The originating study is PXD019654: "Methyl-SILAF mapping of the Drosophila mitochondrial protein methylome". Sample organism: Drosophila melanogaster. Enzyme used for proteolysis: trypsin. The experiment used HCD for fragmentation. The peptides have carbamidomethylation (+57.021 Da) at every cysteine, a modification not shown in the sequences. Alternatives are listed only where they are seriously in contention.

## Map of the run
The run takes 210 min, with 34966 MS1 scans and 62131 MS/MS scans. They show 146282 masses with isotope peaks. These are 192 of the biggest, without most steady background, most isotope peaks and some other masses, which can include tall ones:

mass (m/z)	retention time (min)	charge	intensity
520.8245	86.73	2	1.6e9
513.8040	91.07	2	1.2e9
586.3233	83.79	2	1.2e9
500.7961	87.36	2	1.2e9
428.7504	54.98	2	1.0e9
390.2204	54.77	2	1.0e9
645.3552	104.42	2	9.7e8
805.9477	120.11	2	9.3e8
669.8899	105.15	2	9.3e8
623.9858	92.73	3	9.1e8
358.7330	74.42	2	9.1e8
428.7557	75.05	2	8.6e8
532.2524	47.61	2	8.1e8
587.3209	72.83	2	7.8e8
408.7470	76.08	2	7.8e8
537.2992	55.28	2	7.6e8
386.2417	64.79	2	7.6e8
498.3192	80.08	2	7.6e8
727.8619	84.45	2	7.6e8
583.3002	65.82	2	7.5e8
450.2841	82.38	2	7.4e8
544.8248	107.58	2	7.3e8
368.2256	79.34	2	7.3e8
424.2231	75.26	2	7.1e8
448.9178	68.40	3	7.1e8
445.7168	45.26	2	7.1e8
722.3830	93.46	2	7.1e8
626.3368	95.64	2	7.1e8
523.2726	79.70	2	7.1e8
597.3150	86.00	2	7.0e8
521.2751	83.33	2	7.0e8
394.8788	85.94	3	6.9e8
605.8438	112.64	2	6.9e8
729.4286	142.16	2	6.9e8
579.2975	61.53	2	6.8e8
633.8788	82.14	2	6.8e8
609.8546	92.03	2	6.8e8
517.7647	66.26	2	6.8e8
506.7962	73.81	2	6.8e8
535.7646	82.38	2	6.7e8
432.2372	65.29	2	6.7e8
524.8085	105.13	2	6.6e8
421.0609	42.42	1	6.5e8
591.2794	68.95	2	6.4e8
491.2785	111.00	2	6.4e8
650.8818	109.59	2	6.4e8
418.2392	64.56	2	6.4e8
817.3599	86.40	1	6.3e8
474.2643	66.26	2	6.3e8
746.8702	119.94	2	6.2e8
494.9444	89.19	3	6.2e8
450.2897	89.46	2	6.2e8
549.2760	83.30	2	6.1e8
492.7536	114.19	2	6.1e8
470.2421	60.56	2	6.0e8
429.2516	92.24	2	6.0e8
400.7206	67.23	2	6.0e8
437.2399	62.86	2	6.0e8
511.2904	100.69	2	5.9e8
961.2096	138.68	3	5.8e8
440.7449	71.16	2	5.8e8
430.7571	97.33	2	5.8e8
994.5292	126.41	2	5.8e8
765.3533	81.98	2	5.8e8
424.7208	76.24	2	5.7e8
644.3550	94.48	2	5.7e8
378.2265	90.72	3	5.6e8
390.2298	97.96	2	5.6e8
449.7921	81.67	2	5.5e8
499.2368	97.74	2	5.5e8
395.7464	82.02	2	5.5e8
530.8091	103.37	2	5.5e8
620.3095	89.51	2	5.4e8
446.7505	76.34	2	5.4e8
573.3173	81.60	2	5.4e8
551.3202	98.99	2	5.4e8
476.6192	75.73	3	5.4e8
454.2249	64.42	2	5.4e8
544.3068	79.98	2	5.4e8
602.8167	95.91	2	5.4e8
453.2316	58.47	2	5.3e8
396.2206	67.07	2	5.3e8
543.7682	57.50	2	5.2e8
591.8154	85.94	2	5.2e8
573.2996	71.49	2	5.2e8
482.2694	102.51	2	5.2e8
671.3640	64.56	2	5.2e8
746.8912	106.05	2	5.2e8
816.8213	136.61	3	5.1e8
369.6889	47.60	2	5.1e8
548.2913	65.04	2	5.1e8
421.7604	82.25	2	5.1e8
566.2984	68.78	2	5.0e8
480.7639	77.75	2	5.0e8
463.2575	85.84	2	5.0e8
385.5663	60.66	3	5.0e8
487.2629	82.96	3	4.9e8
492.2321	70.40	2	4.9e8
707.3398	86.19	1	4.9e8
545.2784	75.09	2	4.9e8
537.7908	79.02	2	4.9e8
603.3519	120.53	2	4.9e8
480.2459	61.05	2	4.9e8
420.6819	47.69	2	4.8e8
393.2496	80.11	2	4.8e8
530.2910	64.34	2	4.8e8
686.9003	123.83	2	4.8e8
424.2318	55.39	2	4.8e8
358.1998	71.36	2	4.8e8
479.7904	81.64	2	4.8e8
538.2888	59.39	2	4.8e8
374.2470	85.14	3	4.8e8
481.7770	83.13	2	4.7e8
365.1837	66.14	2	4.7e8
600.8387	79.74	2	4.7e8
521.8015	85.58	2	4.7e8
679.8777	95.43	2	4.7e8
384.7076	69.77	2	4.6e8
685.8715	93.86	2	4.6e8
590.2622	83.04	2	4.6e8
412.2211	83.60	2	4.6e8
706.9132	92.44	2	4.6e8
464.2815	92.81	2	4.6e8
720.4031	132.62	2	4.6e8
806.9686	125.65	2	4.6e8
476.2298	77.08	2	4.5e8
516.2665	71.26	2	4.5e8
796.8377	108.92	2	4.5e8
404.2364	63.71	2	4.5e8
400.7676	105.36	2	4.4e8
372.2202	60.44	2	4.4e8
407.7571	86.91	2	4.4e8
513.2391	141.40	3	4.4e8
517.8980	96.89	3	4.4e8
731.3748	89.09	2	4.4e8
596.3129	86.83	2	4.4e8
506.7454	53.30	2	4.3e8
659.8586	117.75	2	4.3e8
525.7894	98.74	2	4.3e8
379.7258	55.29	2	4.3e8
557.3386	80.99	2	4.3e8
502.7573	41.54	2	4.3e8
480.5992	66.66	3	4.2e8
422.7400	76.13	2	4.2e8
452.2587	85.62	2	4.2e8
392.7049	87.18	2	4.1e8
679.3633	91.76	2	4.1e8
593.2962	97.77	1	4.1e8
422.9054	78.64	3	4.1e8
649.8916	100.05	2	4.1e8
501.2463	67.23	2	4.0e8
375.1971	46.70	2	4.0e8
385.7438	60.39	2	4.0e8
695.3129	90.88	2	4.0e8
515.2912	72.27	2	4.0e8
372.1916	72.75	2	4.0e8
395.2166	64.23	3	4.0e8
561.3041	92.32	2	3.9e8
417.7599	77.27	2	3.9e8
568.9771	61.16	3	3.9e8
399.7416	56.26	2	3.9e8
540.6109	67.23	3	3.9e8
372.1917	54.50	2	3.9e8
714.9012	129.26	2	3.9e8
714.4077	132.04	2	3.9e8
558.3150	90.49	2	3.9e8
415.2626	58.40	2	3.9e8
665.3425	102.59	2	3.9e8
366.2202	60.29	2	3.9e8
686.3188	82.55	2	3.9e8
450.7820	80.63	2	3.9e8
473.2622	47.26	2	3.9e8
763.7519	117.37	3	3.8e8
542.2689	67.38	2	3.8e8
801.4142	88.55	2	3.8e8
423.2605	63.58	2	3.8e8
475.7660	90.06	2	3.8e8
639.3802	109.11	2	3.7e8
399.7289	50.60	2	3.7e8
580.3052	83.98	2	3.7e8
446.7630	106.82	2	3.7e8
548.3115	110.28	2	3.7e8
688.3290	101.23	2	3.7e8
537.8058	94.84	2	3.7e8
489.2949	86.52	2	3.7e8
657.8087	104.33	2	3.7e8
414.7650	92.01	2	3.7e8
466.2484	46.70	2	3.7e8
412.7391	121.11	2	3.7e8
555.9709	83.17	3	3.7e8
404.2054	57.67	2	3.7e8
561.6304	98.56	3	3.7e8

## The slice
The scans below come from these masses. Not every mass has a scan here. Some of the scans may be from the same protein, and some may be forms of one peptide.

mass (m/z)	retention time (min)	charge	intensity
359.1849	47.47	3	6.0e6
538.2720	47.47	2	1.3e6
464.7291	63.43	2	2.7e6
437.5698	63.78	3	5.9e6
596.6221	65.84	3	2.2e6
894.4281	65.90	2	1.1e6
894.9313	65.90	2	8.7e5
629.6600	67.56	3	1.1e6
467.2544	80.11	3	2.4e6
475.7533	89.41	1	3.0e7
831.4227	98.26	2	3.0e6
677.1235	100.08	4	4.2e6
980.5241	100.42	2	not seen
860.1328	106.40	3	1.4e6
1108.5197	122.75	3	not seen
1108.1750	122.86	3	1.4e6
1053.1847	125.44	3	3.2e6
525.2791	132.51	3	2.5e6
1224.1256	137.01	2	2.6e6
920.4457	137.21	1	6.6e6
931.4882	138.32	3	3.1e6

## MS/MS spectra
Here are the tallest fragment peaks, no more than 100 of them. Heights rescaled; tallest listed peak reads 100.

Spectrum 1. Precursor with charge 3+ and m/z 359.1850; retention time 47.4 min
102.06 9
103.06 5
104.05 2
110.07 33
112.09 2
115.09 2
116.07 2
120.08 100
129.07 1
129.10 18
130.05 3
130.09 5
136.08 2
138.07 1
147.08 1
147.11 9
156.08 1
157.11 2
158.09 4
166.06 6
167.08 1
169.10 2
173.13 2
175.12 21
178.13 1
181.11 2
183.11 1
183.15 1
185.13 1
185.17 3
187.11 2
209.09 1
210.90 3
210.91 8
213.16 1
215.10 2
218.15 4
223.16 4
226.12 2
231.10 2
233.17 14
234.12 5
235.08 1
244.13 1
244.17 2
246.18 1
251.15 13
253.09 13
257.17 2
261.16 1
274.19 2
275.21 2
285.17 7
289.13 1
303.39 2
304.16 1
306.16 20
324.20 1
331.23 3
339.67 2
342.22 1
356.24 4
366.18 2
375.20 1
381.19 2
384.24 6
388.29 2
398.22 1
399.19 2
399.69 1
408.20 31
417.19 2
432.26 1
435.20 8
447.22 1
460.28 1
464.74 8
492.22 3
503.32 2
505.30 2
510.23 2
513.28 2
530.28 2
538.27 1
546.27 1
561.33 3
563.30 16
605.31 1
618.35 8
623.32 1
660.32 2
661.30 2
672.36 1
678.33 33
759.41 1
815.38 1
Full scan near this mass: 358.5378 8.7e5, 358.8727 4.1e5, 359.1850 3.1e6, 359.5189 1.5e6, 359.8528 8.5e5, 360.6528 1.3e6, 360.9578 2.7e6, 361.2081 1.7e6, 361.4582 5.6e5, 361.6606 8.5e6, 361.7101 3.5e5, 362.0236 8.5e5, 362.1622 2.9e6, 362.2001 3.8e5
Proposed sequence: FLHDKEMR (confidence 99%)
Assignments:
immonium E	102.06
immonium M	104.05
immonium H	110.07
immonium R-NH3	112.09
immonium F	120.08
y(1)-H2O	157.11
y(1)-NH3	158.09
y(1)	175.12
int. LH-CO	223.16
a(2)	233.17
int. DK	244.13
int. LH	251.15
int. HD	253.09
b(2)	261.16
y(2)-NH3	289.13
y(2)	306.16
y(5)++	339.67
int. LHD	366.18
int. HDK	381.19
b(3)	398.22
y(6)-H2O++	399.19
y(6)++	408.20
y(3)-H2O	417.19
y(3)	435.20
y(7)++	464.74
int. HDKE	510.23
precursor++	538.27
y(4)-NH3	546.27
y(4)	563.30
y(5)-H2O	660.32
y(5)-NH3	661.30
y(5)	678.33
y(6)	815.38
Likely co-fragmented peptide: RQVETELAK (3+), giving y(1) 147.11, y(2) 218.15, b(2) 285.17, y(3) 331.23, b(3) 384.24, y(4) 460.28, b(4) 513.28, y(5) 561.33

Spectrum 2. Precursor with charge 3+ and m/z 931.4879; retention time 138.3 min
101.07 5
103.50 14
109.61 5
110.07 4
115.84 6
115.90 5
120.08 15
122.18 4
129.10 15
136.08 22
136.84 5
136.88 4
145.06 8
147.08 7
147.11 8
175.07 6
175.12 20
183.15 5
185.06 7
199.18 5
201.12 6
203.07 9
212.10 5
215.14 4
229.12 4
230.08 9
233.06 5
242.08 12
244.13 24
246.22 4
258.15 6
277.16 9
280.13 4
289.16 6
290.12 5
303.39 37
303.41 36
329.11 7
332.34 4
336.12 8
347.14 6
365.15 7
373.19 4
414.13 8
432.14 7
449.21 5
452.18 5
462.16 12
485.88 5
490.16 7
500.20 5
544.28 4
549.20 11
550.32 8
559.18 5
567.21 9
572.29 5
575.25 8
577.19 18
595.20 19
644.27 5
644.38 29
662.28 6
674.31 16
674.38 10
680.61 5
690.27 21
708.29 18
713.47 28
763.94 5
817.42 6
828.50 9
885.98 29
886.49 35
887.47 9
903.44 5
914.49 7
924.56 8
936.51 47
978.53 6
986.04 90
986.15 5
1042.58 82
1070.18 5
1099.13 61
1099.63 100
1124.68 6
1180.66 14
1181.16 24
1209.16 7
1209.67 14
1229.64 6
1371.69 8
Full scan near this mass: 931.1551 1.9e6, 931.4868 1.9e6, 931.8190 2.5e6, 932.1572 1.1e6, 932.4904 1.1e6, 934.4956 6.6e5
Proposed sequence: DSGN(deam)GYLIVTPFQLADRDDIVLVNR isolated at M+1 (confidence 90%)
Assignments:
immonium Q	101.07
immonium F	120.08
immonium Y	136.08
int. SG	145.06
a(2)	175.07
y(1)	175.12
b(2)-H2O	185.06
int. VT	201.12
b(2)	203.07
int. DI	229.12
int. GN(deam)G	230.08
b(3)-H2O	242.08
int. YL	277.16
y(2)	289.16
int. N(deam)GY	336.12
int. PFQ	373.19
b(5)-H2O	414.13
b(5)	432.14
int. N(deam)GYL	449.21
y(9)++	550.32
a(6)	567.21
b(6)-H2O	577.19
b(6)	595.20
b(7)-H2O	690.27
b(7)	708.29
y(6)	713.47
y(7)	828.50
y(15)++	885.98
y(15)++ isotope	886.49
y(16)++	936.51
y(17)++	986.04
y(18)++	1042.58
y(19)++	1099.13
y(9)	1099.63
y(20)++	1180.66
y(20)++ isotope	1181.16

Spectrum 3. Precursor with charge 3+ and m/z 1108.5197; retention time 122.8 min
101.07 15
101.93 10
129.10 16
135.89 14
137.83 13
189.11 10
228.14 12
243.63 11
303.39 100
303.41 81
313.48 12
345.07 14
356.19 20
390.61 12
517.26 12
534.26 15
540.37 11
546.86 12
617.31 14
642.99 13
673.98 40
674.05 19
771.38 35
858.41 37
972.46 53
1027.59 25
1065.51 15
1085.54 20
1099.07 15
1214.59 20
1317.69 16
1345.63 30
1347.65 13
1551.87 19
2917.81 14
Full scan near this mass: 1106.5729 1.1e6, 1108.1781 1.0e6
Proposed sequence: INQYLEPHFQSSGCDTVMELNSGAGYFTR isolated at M+2 (confidence 90%)
Assignments:
immonium Q	101.07
b(2)	228.14
b(3)	356.19
int. QYLE	534.26
y(7)	771.38
y(8)	858.41
y(9)	972.46
y(10)	1085.54
y(11)	1214.59
y(12)	1345.63

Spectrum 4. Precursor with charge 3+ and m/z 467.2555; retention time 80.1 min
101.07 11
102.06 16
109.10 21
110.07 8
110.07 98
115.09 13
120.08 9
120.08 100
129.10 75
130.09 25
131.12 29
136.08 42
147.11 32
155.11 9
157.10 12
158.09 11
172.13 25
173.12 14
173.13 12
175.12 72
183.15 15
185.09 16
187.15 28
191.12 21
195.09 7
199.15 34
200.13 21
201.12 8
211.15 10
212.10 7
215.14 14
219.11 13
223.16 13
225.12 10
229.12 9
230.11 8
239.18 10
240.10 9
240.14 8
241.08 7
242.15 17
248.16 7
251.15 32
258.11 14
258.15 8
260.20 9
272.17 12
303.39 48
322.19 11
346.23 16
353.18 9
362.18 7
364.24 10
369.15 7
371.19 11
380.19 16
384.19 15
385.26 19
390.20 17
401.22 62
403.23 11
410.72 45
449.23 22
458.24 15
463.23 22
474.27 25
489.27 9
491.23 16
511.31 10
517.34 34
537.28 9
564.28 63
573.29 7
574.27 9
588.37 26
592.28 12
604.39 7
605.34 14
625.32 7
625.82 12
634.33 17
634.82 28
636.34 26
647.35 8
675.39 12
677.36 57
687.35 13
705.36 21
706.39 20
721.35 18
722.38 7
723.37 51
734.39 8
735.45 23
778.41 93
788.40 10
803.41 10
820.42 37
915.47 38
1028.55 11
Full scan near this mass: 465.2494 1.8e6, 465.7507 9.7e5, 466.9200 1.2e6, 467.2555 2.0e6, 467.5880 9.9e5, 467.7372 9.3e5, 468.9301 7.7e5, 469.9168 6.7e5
Proposed sequence: IQELHTLYPER isolated at M+1 (confidence 99%)
Assignments:
immonium Q	101.07
immonium E	102.06
immonium H	110.07
immonium Y	136.08
y(1)-NH3	158.09
y(1)	175.12
b(2)-NH3	225.12
b(2)	242.15
b(3)-H2O	353.18
int. ELH-H2O	362.18
b(3)	371.19
int. ELH	380.19
y(3)-NH3	384.19
y(3)	401.22
y(7)-H2O++	449.23
y(7)++	458.24
y(4)	564.28
y(10)-H2O++	634.33
y(10)-NH3++	634.82
y(5)	677.36
b(6)-NH3	705.36
b(6)	722.38
y(6)	778.41
y(7)	915.47
y(8)	1028.55

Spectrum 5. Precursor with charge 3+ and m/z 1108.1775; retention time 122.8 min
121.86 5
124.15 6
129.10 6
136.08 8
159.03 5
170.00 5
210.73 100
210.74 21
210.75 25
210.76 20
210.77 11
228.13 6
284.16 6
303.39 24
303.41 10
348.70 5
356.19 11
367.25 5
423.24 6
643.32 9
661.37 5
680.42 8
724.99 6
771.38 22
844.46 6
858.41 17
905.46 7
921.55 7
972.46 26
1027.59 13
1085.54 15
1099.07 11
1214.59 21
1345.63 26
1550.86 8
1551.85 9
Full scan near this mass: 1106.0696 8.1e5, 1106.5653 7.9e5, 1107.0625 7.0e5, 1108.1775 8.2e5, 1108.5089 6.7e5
Proposed sequence: INQYLEPHFQSSGCDTVMELNSGAGYFTR isolated at M+1 (confidence 90%)
Assignments:
immonium Y	136.08
b(2)	228.13
b(3)	356.19
y(3)	423.24
y(5)	643.32
y(7)	771.38
y(8)	858.41
y(9)	972.46
y(10)	1085.54
y(11)	1214.59
y(12)	1345.63

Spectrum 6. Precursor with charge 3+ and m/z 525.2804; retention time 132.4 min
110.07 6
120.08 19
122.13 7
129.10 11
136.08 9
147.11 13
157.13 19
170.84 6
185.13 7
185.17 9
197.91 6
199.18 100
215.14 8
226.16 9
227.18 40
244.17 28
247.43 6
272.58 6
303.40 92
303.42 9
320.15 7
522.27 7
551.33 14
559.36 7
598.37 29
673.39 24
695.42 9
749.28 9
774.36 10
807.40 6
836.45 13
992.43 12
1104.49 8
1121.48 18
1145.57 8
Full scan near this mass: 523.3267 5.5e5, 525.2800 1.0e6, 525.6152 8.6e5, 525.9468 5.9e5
Proposed sequence: IILLESMDHFMPK (confidence 99%)
Assignments:
immonium H	110.07
immonium F	120.08
y(1)-H2O	129.10
y(1)	147.11
a(2)	199.18
y(2)-H2O	226.16
b(2)	227.18
y(2)	244.17
y(4)	522.27
y(6)	774.36
y(8)	992.43
y(9)	1121.48

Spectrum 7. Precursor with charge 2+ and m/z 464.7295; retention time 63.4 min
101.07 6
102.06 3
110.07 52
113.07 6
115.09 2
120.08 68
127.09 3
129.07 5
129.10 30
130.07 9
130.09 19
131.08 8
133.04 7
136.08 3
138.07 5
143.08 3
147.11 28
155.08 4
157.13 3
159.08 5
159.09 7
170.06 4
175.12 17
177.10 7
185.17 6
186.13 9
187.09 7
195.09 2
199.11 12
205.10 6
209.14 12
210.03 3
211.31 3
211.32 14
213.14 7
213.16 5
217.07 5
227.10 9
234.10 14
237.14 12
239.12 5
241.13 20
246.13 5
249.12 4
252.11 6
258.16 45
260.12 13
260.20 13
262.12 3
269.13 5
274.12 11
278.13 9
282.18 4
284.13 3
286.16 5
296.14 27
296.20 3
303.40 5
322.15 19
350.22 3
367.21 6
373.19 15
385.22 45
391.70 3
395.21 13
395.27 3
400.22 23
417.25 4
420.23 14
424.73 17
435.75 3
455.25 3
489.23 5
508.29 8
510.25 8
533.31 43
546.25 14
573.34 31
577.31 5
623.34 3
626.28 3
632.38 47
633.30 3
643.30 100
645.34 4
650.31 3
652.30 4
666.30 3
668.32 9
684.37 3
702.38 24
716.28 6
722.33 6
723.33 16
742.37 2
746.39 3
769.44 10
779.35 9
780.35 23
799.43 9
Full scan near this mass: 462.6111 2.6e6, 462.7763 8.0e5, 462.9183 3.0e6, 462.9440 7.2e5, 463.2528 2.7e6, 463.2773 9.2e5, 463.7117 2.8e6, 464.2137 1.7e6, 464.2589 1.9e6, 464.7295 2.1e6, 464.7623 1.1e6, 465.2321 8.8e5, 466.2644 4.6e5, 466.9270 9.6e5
Proposed sequence: WVPGCGPR (confidence 99%)
Assignments:
immonium C(cam)	133.04
immonium W	159.09
y(1)	175.12
a(2)	258.16
b(2)	286.16
y(6)++	322.15
y(4)	489.23
y(5)	546.25
y(6)-NH3	626.28
y(6)	643.30
y(7)	742.37

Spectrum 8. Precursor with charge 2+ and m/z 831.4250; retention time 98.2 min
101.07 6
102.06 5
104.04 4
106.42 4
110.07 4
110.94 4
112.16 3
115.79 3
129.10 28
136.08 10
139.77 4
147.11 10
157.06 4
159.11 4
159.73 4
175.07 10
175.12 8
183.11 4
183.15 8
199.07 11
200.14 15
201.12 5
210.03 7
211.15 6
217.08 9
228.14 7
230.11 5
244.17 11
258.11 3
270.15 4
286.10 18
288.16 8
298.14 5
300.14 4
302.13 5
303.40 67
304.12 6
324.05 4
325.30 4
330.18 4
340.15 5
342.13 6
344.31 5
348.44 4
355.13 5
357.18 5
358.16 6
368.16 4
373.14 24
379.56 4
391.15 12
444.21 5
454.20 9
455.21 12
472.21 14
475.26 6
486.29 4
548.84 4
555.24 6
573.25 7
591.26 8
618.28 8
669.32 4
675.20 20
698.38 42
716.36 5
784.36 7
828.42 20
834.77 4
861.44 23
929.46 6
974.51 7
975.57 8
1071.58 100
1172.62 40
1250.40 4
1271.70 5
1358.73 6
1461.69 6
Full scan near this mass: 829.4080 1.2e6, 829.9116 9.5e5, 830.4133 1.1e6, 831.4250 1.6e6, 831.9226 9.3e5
Proposed sequence: SSESVTPIYPDELPK (confidence 99%)
Assignments:
immonium E	102.06
y(1)-H2O	129.10
immonium Y	136.08
y(1)	147.11
b(2)-H2O	157.06
b(2)	175.07
int. VT-H2O	183.11
int. PI-CO	183.15
int. SE-H2O	199.07
int. VT	201.12
int. PI	211.15
int. SE	217.08
y(2)	244.17
int. SVT-H2O	270.15
b(3)-H2O	286.10
int. SVT	288.16
b(3)	304.12
int. DEL-H2O	340.15
int. PDE	342.13
int. DEL	358.16
b(4)-H2O	373.14
b(4)	391.15
int. PDEL	455.21
b(5)-H2O	472.21
int. TPIY	475.26
y(4)	486.29
b(6)-H2O	573.25
b(6)	591.26
y(6)	698.38
y(7)	861.44
y(9)	1071.58
y(10)	1172.62
y(11)	1271.70
y(12)	1358.73

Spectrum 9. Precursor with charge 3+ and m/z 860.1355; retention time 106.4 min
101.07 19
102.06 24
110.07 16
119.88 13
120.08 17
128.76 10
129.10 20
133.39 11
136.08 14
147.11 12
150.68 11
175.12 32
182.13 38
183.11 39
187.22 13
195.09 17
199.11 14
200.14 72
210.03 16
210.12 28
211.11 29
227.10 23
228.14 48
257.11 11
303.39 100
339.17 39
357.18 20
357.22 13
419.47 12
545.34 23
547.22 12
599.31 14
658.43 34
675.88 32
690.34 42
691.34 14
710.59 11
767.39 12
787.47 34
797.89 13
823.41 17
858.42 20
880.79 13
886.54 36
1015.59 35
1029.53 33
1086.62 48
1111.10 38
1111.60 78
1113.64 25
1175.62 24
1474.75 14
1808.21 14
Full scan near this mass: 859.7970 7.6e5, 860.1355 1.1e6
Proposed sequence: QVEPETRPLGQQQAEVELTAVVR isolated at M+1 (confidence 90%)
Assignments:
a(1)	101.07
immonium E	102.06
y(1)	175.12
int. EP-CO	199.11
a(2)	200.14
b(2)-H2O	210.12
b(2)-NH3	211.11
int. EP	227.10
b(2)	228.14
b(3)-H2O	339.17
b(3)	357.18
y(5)	545.34
y(6)	658.43
y(7)	787.47
y(8)	886.54
y(9)	1015.59
y(10)	1086.62
y(20)++	1111.10
y(20)++ isotope	1111.60
y(21)++	1175.62

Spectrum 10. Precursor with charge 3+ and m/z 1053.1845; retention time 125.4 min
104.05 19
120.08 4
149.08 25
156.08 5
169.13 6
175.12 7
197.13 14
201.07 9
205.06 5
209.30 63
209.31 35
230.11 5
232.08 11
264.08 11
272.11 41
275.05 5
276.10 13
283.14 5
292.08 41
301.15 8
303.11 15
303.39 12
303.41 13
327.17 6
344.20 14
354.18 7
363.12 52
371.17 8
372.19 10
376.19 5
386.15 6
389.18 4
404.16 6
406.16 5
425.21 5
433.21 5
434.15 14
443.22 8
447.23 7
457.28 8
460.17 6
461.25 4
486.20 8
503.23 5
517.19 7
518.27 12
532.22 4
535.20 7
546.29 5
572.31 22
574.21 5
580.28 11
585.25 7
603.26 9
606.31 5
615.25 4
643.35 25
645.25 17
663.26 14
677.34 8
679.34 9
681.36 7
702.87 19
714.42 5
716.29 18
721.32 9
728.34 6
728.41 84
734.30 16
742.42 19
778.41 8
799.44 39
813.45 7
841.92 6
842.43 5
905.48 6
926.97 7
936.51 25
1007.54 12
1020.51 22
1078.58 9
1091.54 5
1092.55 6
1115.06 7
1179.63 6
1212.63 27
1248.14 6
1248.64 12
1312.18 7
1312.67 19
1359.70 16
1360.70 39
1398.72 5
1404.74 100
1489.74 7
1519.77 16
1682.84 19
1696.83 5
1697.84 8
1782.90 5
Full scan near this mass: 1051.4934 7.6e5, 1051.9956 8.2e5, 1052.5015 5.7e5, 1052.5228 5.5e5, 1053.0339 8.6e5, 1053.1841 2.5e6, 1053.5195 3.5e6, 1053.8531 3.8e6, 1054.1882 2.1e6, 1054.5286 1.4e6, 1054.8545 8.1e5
Proposed sequence: MCAATGAAPVFLDAVYDPQTAAHAPIGGQTR (confidence 99%)
Assignments:
immonium M	104.05
immonium F	120.08
int. PV-CO	169.13
y(1)	175.12
int. PV	197.13
int. QT	230.11
int. CA	232.08
a(2)	264.08
int. QTA-H2O	283.14
b(2)	292.08
int. QTA	301.15
int. CAA	303.11
int. PQT	327.17
int. PVF	344.20
b(3)	363.12
int. QTAA	372.19
int. FLD	376.19
int. CAAT	404.16
a(4)	406.16
b(4)	434.15
int. FLDA	447.23
int. PVFL	457.28
y(4)	461.25
b(5)-H2O	517.19
y(5)	518.27
b(5)	535.20
int. PVFLD	572.31
b(6)-H2O	574.21
int. PQTAAH	606.31
int. PVFLDA	643.35
b(7)-H2O	645.25
b(7)	663.26
y(14)++	702.87
b(8)-H2O	716.29
y(7)	728.41
b(8)	734.30
y(8)	799.44
y(16)++	841.92
y(18)++	926.97
y(9)	936.51
y(10)	1007.54
y(11)	1078.58
y(12)	1179.63
y(23)++	1212.63
y(24)++	1248.14
y(24)++ isotope	1248.64
y(26)++	1312.18
y(26)++ isotope	1312.67
y(14)	1404.74
y(15)	1519.77
y(16)	1682.84

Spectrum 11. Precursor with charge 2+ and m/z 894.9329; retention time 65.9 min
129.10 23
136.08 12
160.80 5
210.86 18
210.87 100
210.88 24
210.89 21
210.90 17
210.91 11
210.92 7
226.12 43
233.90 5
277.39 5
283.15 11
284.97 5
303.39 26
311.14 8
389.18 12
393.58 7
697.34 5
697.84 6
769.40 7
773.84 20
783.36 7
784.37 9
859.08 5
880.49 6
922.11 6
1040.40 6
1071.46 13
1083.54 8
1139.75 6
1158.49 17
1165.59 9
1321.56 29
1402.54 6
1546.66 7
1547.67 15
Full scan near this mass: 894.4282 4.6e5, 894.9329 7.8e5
Proposed sequence: KLPQYSCQSTTMSTR isolated at M+1 (confidence 90%)
Assignments:
immonium Y	136.08
y(13)++	773.84
y(7)	783.36
y(7) isotope	784.37
y(9)	1071.46
y(10)	1158.49
y(11)	1321.56
y(13)	1546.66
y(13) isotope	1547.67

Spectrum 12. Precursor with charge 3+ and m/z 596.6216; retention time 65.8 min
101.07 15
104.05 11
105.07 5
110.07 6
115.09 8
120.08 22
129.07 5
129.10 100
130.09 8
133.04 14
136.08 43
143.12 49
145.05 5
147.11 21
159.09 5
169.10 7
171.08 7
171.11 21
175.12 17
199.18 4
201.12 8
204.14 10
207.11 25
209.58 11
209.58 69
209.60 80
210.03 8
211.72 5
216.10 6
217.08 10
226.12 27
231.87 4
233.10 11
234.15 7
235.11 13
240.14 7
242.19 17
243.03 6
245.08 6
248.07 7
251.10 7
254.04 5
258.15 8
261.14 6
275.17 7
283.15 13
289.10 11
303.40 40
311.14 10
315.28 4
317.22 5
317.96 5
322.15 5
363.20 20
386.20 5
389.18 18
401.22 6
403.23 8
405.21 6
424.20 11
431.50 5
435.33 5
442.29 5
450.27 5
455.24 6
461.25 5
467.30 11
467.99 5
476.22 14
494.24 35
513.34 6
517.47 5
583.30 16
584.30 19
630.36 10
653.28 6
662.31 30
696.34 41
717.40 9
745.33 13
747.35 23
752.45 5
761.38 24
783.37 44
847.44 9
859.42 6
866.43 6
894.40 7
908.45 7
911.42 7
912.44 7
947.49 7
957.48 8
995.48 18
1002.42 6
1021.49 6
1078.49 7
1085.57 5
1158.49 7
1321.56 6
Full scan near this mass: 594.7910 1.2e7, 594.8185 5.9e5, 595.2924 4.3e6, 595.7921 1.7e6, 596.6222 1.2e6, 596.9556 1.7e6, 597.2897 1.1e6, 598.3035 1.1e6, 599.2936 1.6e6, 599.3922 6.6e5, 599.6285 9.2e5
Proposed sequence: KLPQYSCQSTTMSTR (confidence 99%)
Assignments:
immonium Q	101.07
immonium M	104.05
immonium C(cam)	133.04
immonium Y	136.08
y(1)	175.12
b(2)	242.19
y(3)	363.20
int. PQY	389.18
b(4)-NH3	450.27
b(4)	467.30
int. PQYS	476.22
y(4)	494.24
b(5)	630.36
y(6)	696.34
b(6)	717.40
y(7)	783.37
b(7)-H2O	859.42
y(8)-NH3	894.40
y(8)	911.42
y(10)	1158.49
y(11)	1321.56

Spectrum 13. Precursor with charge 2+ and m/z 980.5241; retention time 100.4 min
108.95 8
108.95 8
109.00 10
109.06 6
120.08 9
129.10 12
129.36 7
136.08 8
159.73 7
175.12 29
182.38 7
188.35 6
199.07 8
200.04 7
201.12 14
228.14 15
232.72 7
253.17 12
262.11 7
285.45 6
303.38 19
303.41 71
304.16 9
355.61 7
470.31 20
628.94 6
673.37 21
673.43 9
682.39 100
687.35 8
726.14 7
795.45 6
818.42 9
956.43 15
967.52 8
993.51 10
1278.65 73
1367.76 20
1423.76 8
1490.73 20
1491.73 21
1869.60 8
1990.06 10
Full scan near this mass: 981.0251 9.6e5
Proposed sequence: SLIRPDGVETQGGLFSQR (confidence 90%)
Assignments:
immonium F	120.08
y(1)	175.12
b(2)	201.12
int. GGL	228.14
b(4)	470.31
b(6)	682.39
b(9)	967.52
y(9)	993.51
y(12)	1278.65
b(14)	1423.76
y(14)	1490.73
y(14) isotope	1491.73

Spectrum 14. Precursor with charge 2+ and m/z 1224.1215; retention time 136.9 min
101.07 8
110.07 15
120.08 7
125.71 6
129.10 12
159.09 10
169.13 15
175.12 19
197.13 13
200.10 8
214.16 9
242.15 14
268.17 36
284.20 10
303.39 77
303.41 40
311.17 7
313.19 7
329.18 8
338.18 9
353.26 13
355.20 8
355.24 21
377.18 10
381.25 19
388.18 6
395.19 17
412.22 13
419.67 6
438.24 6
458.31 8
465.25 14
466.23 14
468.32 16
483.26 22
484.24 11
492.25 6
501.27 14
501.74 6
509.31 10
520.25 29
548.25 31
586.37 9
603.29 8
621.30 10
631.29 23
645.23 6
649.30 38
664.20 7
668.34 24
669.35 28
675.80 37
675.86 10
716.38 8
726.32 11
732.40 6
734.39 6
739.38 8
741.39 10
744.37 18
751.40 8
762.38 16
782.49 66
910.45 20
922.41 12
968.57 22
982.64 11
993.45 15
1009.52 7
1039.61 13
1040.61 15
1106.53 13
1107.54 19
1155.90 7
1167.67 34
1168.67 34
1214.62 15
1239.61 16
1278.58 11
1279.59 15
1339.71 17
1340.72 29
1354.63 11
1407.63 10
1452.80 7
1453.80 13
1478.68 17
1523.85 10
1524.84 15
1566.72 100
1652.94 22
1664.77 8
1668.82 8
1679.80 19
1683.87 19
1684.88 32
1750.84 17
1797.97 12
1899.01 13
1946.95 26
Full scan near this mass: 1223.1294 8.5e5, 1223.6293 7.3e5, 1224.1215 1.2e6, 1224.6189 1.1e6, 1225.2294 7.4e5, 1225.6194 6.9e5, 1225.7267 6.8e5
Proposed sequence: QLSTAPVALPDDLTDLAQMEYR (confidence 98%)
Assignments:
a(1)	101.07
y(1)	175.12
a(2)	214.16
b(2)	242.15
int. APV	268.17
b(3)-H2O	311.17
int. LAQ	313.19
b(3)	329.18
y(2)	338.18
int. PVAL	381.25
b(4)-H2O	412.22
b(5)-H2O	483.26
b(5)-NH3	484.24
b(5)	501.27
y(5)	726.32
b(8)-NH3	751.40
y(7)	910.45
y(10)	1239.61
y(11)	1354.63
y(13)	1566.72
y(14)	1679.80
y(15)	1750.84
y(17)	1946.95
Likely co-fragmented peptide: ALVAIITNPVNTCVPIAAEILKK (2+), giving b(3) 284.20, b(4) 355.24, b(5) 468.32, y(15) 1652.94

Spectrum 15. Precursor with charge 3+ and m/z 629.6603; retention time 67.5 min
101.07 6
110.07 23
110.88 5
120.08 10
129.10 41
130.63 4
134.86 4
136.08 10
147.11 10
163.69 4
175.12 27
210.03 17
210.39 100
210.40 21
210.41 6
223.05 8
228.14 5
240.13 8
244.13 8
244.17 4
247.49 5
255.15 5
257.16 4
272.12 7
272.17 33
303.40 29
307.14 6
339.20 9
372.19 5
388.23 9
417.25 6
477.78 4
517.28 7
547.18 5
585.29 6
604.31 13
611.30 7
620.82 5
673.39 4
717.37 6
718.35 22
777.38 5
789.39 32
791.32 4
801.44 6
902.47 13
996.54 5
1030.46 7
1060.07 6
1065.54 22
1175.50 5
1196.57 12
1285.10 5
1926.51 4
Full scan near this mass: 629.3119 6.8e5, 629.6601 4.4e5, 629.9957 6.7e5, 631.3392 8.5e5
Proposed sequence: QKVPTHMYIANSEAAAR (confidence 99%)
Assignments:
a(1)	101.07
immonium H	110.07
immonium Y	136.08
y(1)	175.12
b(2)-NH3	240.13
b(2)	257.16
int. EAA	272.12
b(3)-NH3	339.20
y(4)	388.23
y(5)	517.28
y(6)	604.31
b(6)-H2O	673.39
y(7)	718.35
b(14)-NH3++	777.38
y(8)	789.39
y(9)	902.47
y(10)	1065.54
y(11)	1196.57

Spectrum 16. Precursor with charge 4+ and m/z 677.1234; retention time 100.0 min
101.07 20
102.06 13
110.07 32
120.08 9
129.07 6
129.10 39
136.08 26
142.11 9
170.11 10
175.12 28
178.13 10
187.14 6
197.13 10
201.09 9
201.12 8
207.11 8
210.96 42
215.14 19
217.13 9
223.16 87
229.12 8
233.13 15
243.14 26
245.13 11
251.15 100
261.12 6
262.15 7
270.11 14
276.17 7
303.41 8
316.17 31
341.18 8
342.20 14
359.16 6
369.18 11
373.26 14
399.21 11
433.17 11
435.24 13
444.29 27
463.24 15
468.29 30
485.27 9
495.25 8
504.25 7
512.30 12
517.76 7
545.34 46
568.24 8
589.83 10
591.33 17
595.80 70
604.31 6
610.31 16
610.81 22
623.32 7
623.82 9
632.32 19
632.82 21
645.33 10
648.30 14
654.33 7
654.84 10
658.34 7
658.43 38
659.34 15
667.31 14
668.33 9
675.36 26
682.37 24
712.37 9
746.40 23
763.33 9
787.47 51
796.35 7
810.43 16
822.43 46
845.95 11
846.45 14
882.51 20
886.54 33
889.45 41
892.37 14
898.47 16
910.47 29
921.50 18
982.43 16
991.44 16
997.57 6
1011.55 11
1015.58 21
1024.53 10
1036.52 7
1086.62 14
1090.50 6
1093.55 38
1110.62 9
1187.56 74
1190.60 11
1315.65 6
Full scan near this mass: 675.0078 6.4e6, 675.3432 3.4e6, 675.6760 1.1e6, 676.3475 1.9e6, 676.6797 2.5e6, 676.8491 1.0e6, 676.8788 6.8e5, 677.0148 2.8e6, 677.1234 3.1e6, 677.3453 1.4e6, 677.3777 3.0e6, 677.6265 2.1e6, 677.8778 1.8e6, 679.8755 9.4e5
Proposed sequence: KQVEPETRPLGQQQAEVELTAVVR (confidence 99%)
Assignments:
immonium Q	101.07
immonium E	102.06
b(3)-NH3++	170.11
y(1)	175.12
y(3)	373.26
y(4)	444.29
b(4)	485.27
y(5)	545.34
b(10)++	589.83
y(6)	658.43
b(12)++	682.37
b(13)++	746.40
y(7)	787.47
b(14)++	810.43
b(15)++	845.95
b(15)++ isotope	846.45
y(8)	886.54
b(16)++	910.47
y(9)-H2O	997.57
y(9)	1015.58
b(18)++	1024.53
y(10)	1086.62
Likely co-fragmented peptide: IEVISVEDPPVR (2+), giving b(2) 243.14, b(3) 342.20, y(4) 468.29, y(6) 712.37, y(8) 898.47, y(9) 1011.55, y(10) 1110.62

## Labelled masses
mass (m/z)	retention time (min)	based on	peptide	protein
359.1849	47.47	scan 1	FLHDKEMR	Surf1
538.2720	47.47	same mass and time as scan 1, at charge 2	FLHDKEMR	Surf1
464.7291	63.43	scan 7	WVPGCGPR	mtTFB2
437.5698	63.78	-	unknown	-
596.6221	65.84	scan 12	KLPQYSCQSTTMSTR	mtTFB2
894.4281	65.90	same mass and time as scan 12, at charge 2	KLPQYSCQSTTMSTR	mtTFB2
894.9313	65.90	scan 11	KLPQYSCQSTTMSTR isolated at M+1	mtTFB2
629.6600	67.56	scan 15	QKVPTHMYIANSEAAAR	mtTFB2
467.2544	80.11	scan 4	IQELHTLYPER isolated at M+1	mtTFB2
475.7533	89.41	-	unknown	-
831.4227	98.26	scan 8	SSESVTPIYPDELPK	mtTFB2
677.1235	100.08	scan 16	KQVEPETRPLGQQQAEVELTAVVR	Surf1
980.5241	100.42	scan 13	SLIRPDGVETQGGLFSQR	Surf1
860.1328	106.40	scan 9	QVEPETRPLGQQQAEVELTAVVR isolated at M+1	Surf1
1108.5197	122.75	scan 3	INQYLEPHFQSSGCDTVMELNSGAGYFTR isolated at M+2	mtTFB2
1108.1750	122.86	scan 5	INQYLEPHFQSSGCDTVMELNSGAGYFTR isolated at M+1	mtTFB2
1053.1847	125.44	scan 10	MCAATGAAPVFLDAVYDPQTAAHAPIGGQTR	Surf1
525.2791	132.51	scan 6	IILLESMDHFMPK	mtTFB2
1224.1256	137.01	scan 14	QLSTAPVALPDDLTDLAQMEYR	Surf1
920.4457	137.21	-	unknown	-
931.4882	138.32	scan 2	DSGN(deam)GYLIVTPFQLADRDDIVLVNR isolated at M+1	Surf1

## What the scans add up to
- Scans 1, 2, 9, 10, 13, 14 and 16: 7 peptides of SURF1-like protein (Surf1, Q9U4F3). These scans cover residues 98-119, 127-134, 139-181, 187-210 and 235-265 of its 300 residues.
- Scans 3, 4, 5, 6, 7, 8, 11, 12 and 15: 7 peptides of Dimethyladenosine transferase 2, mitochondrial (mtTFB2, Q9VH38). These scans cover residues 38-83, 95-118, 313-320 and 327-356 of its 452 residues.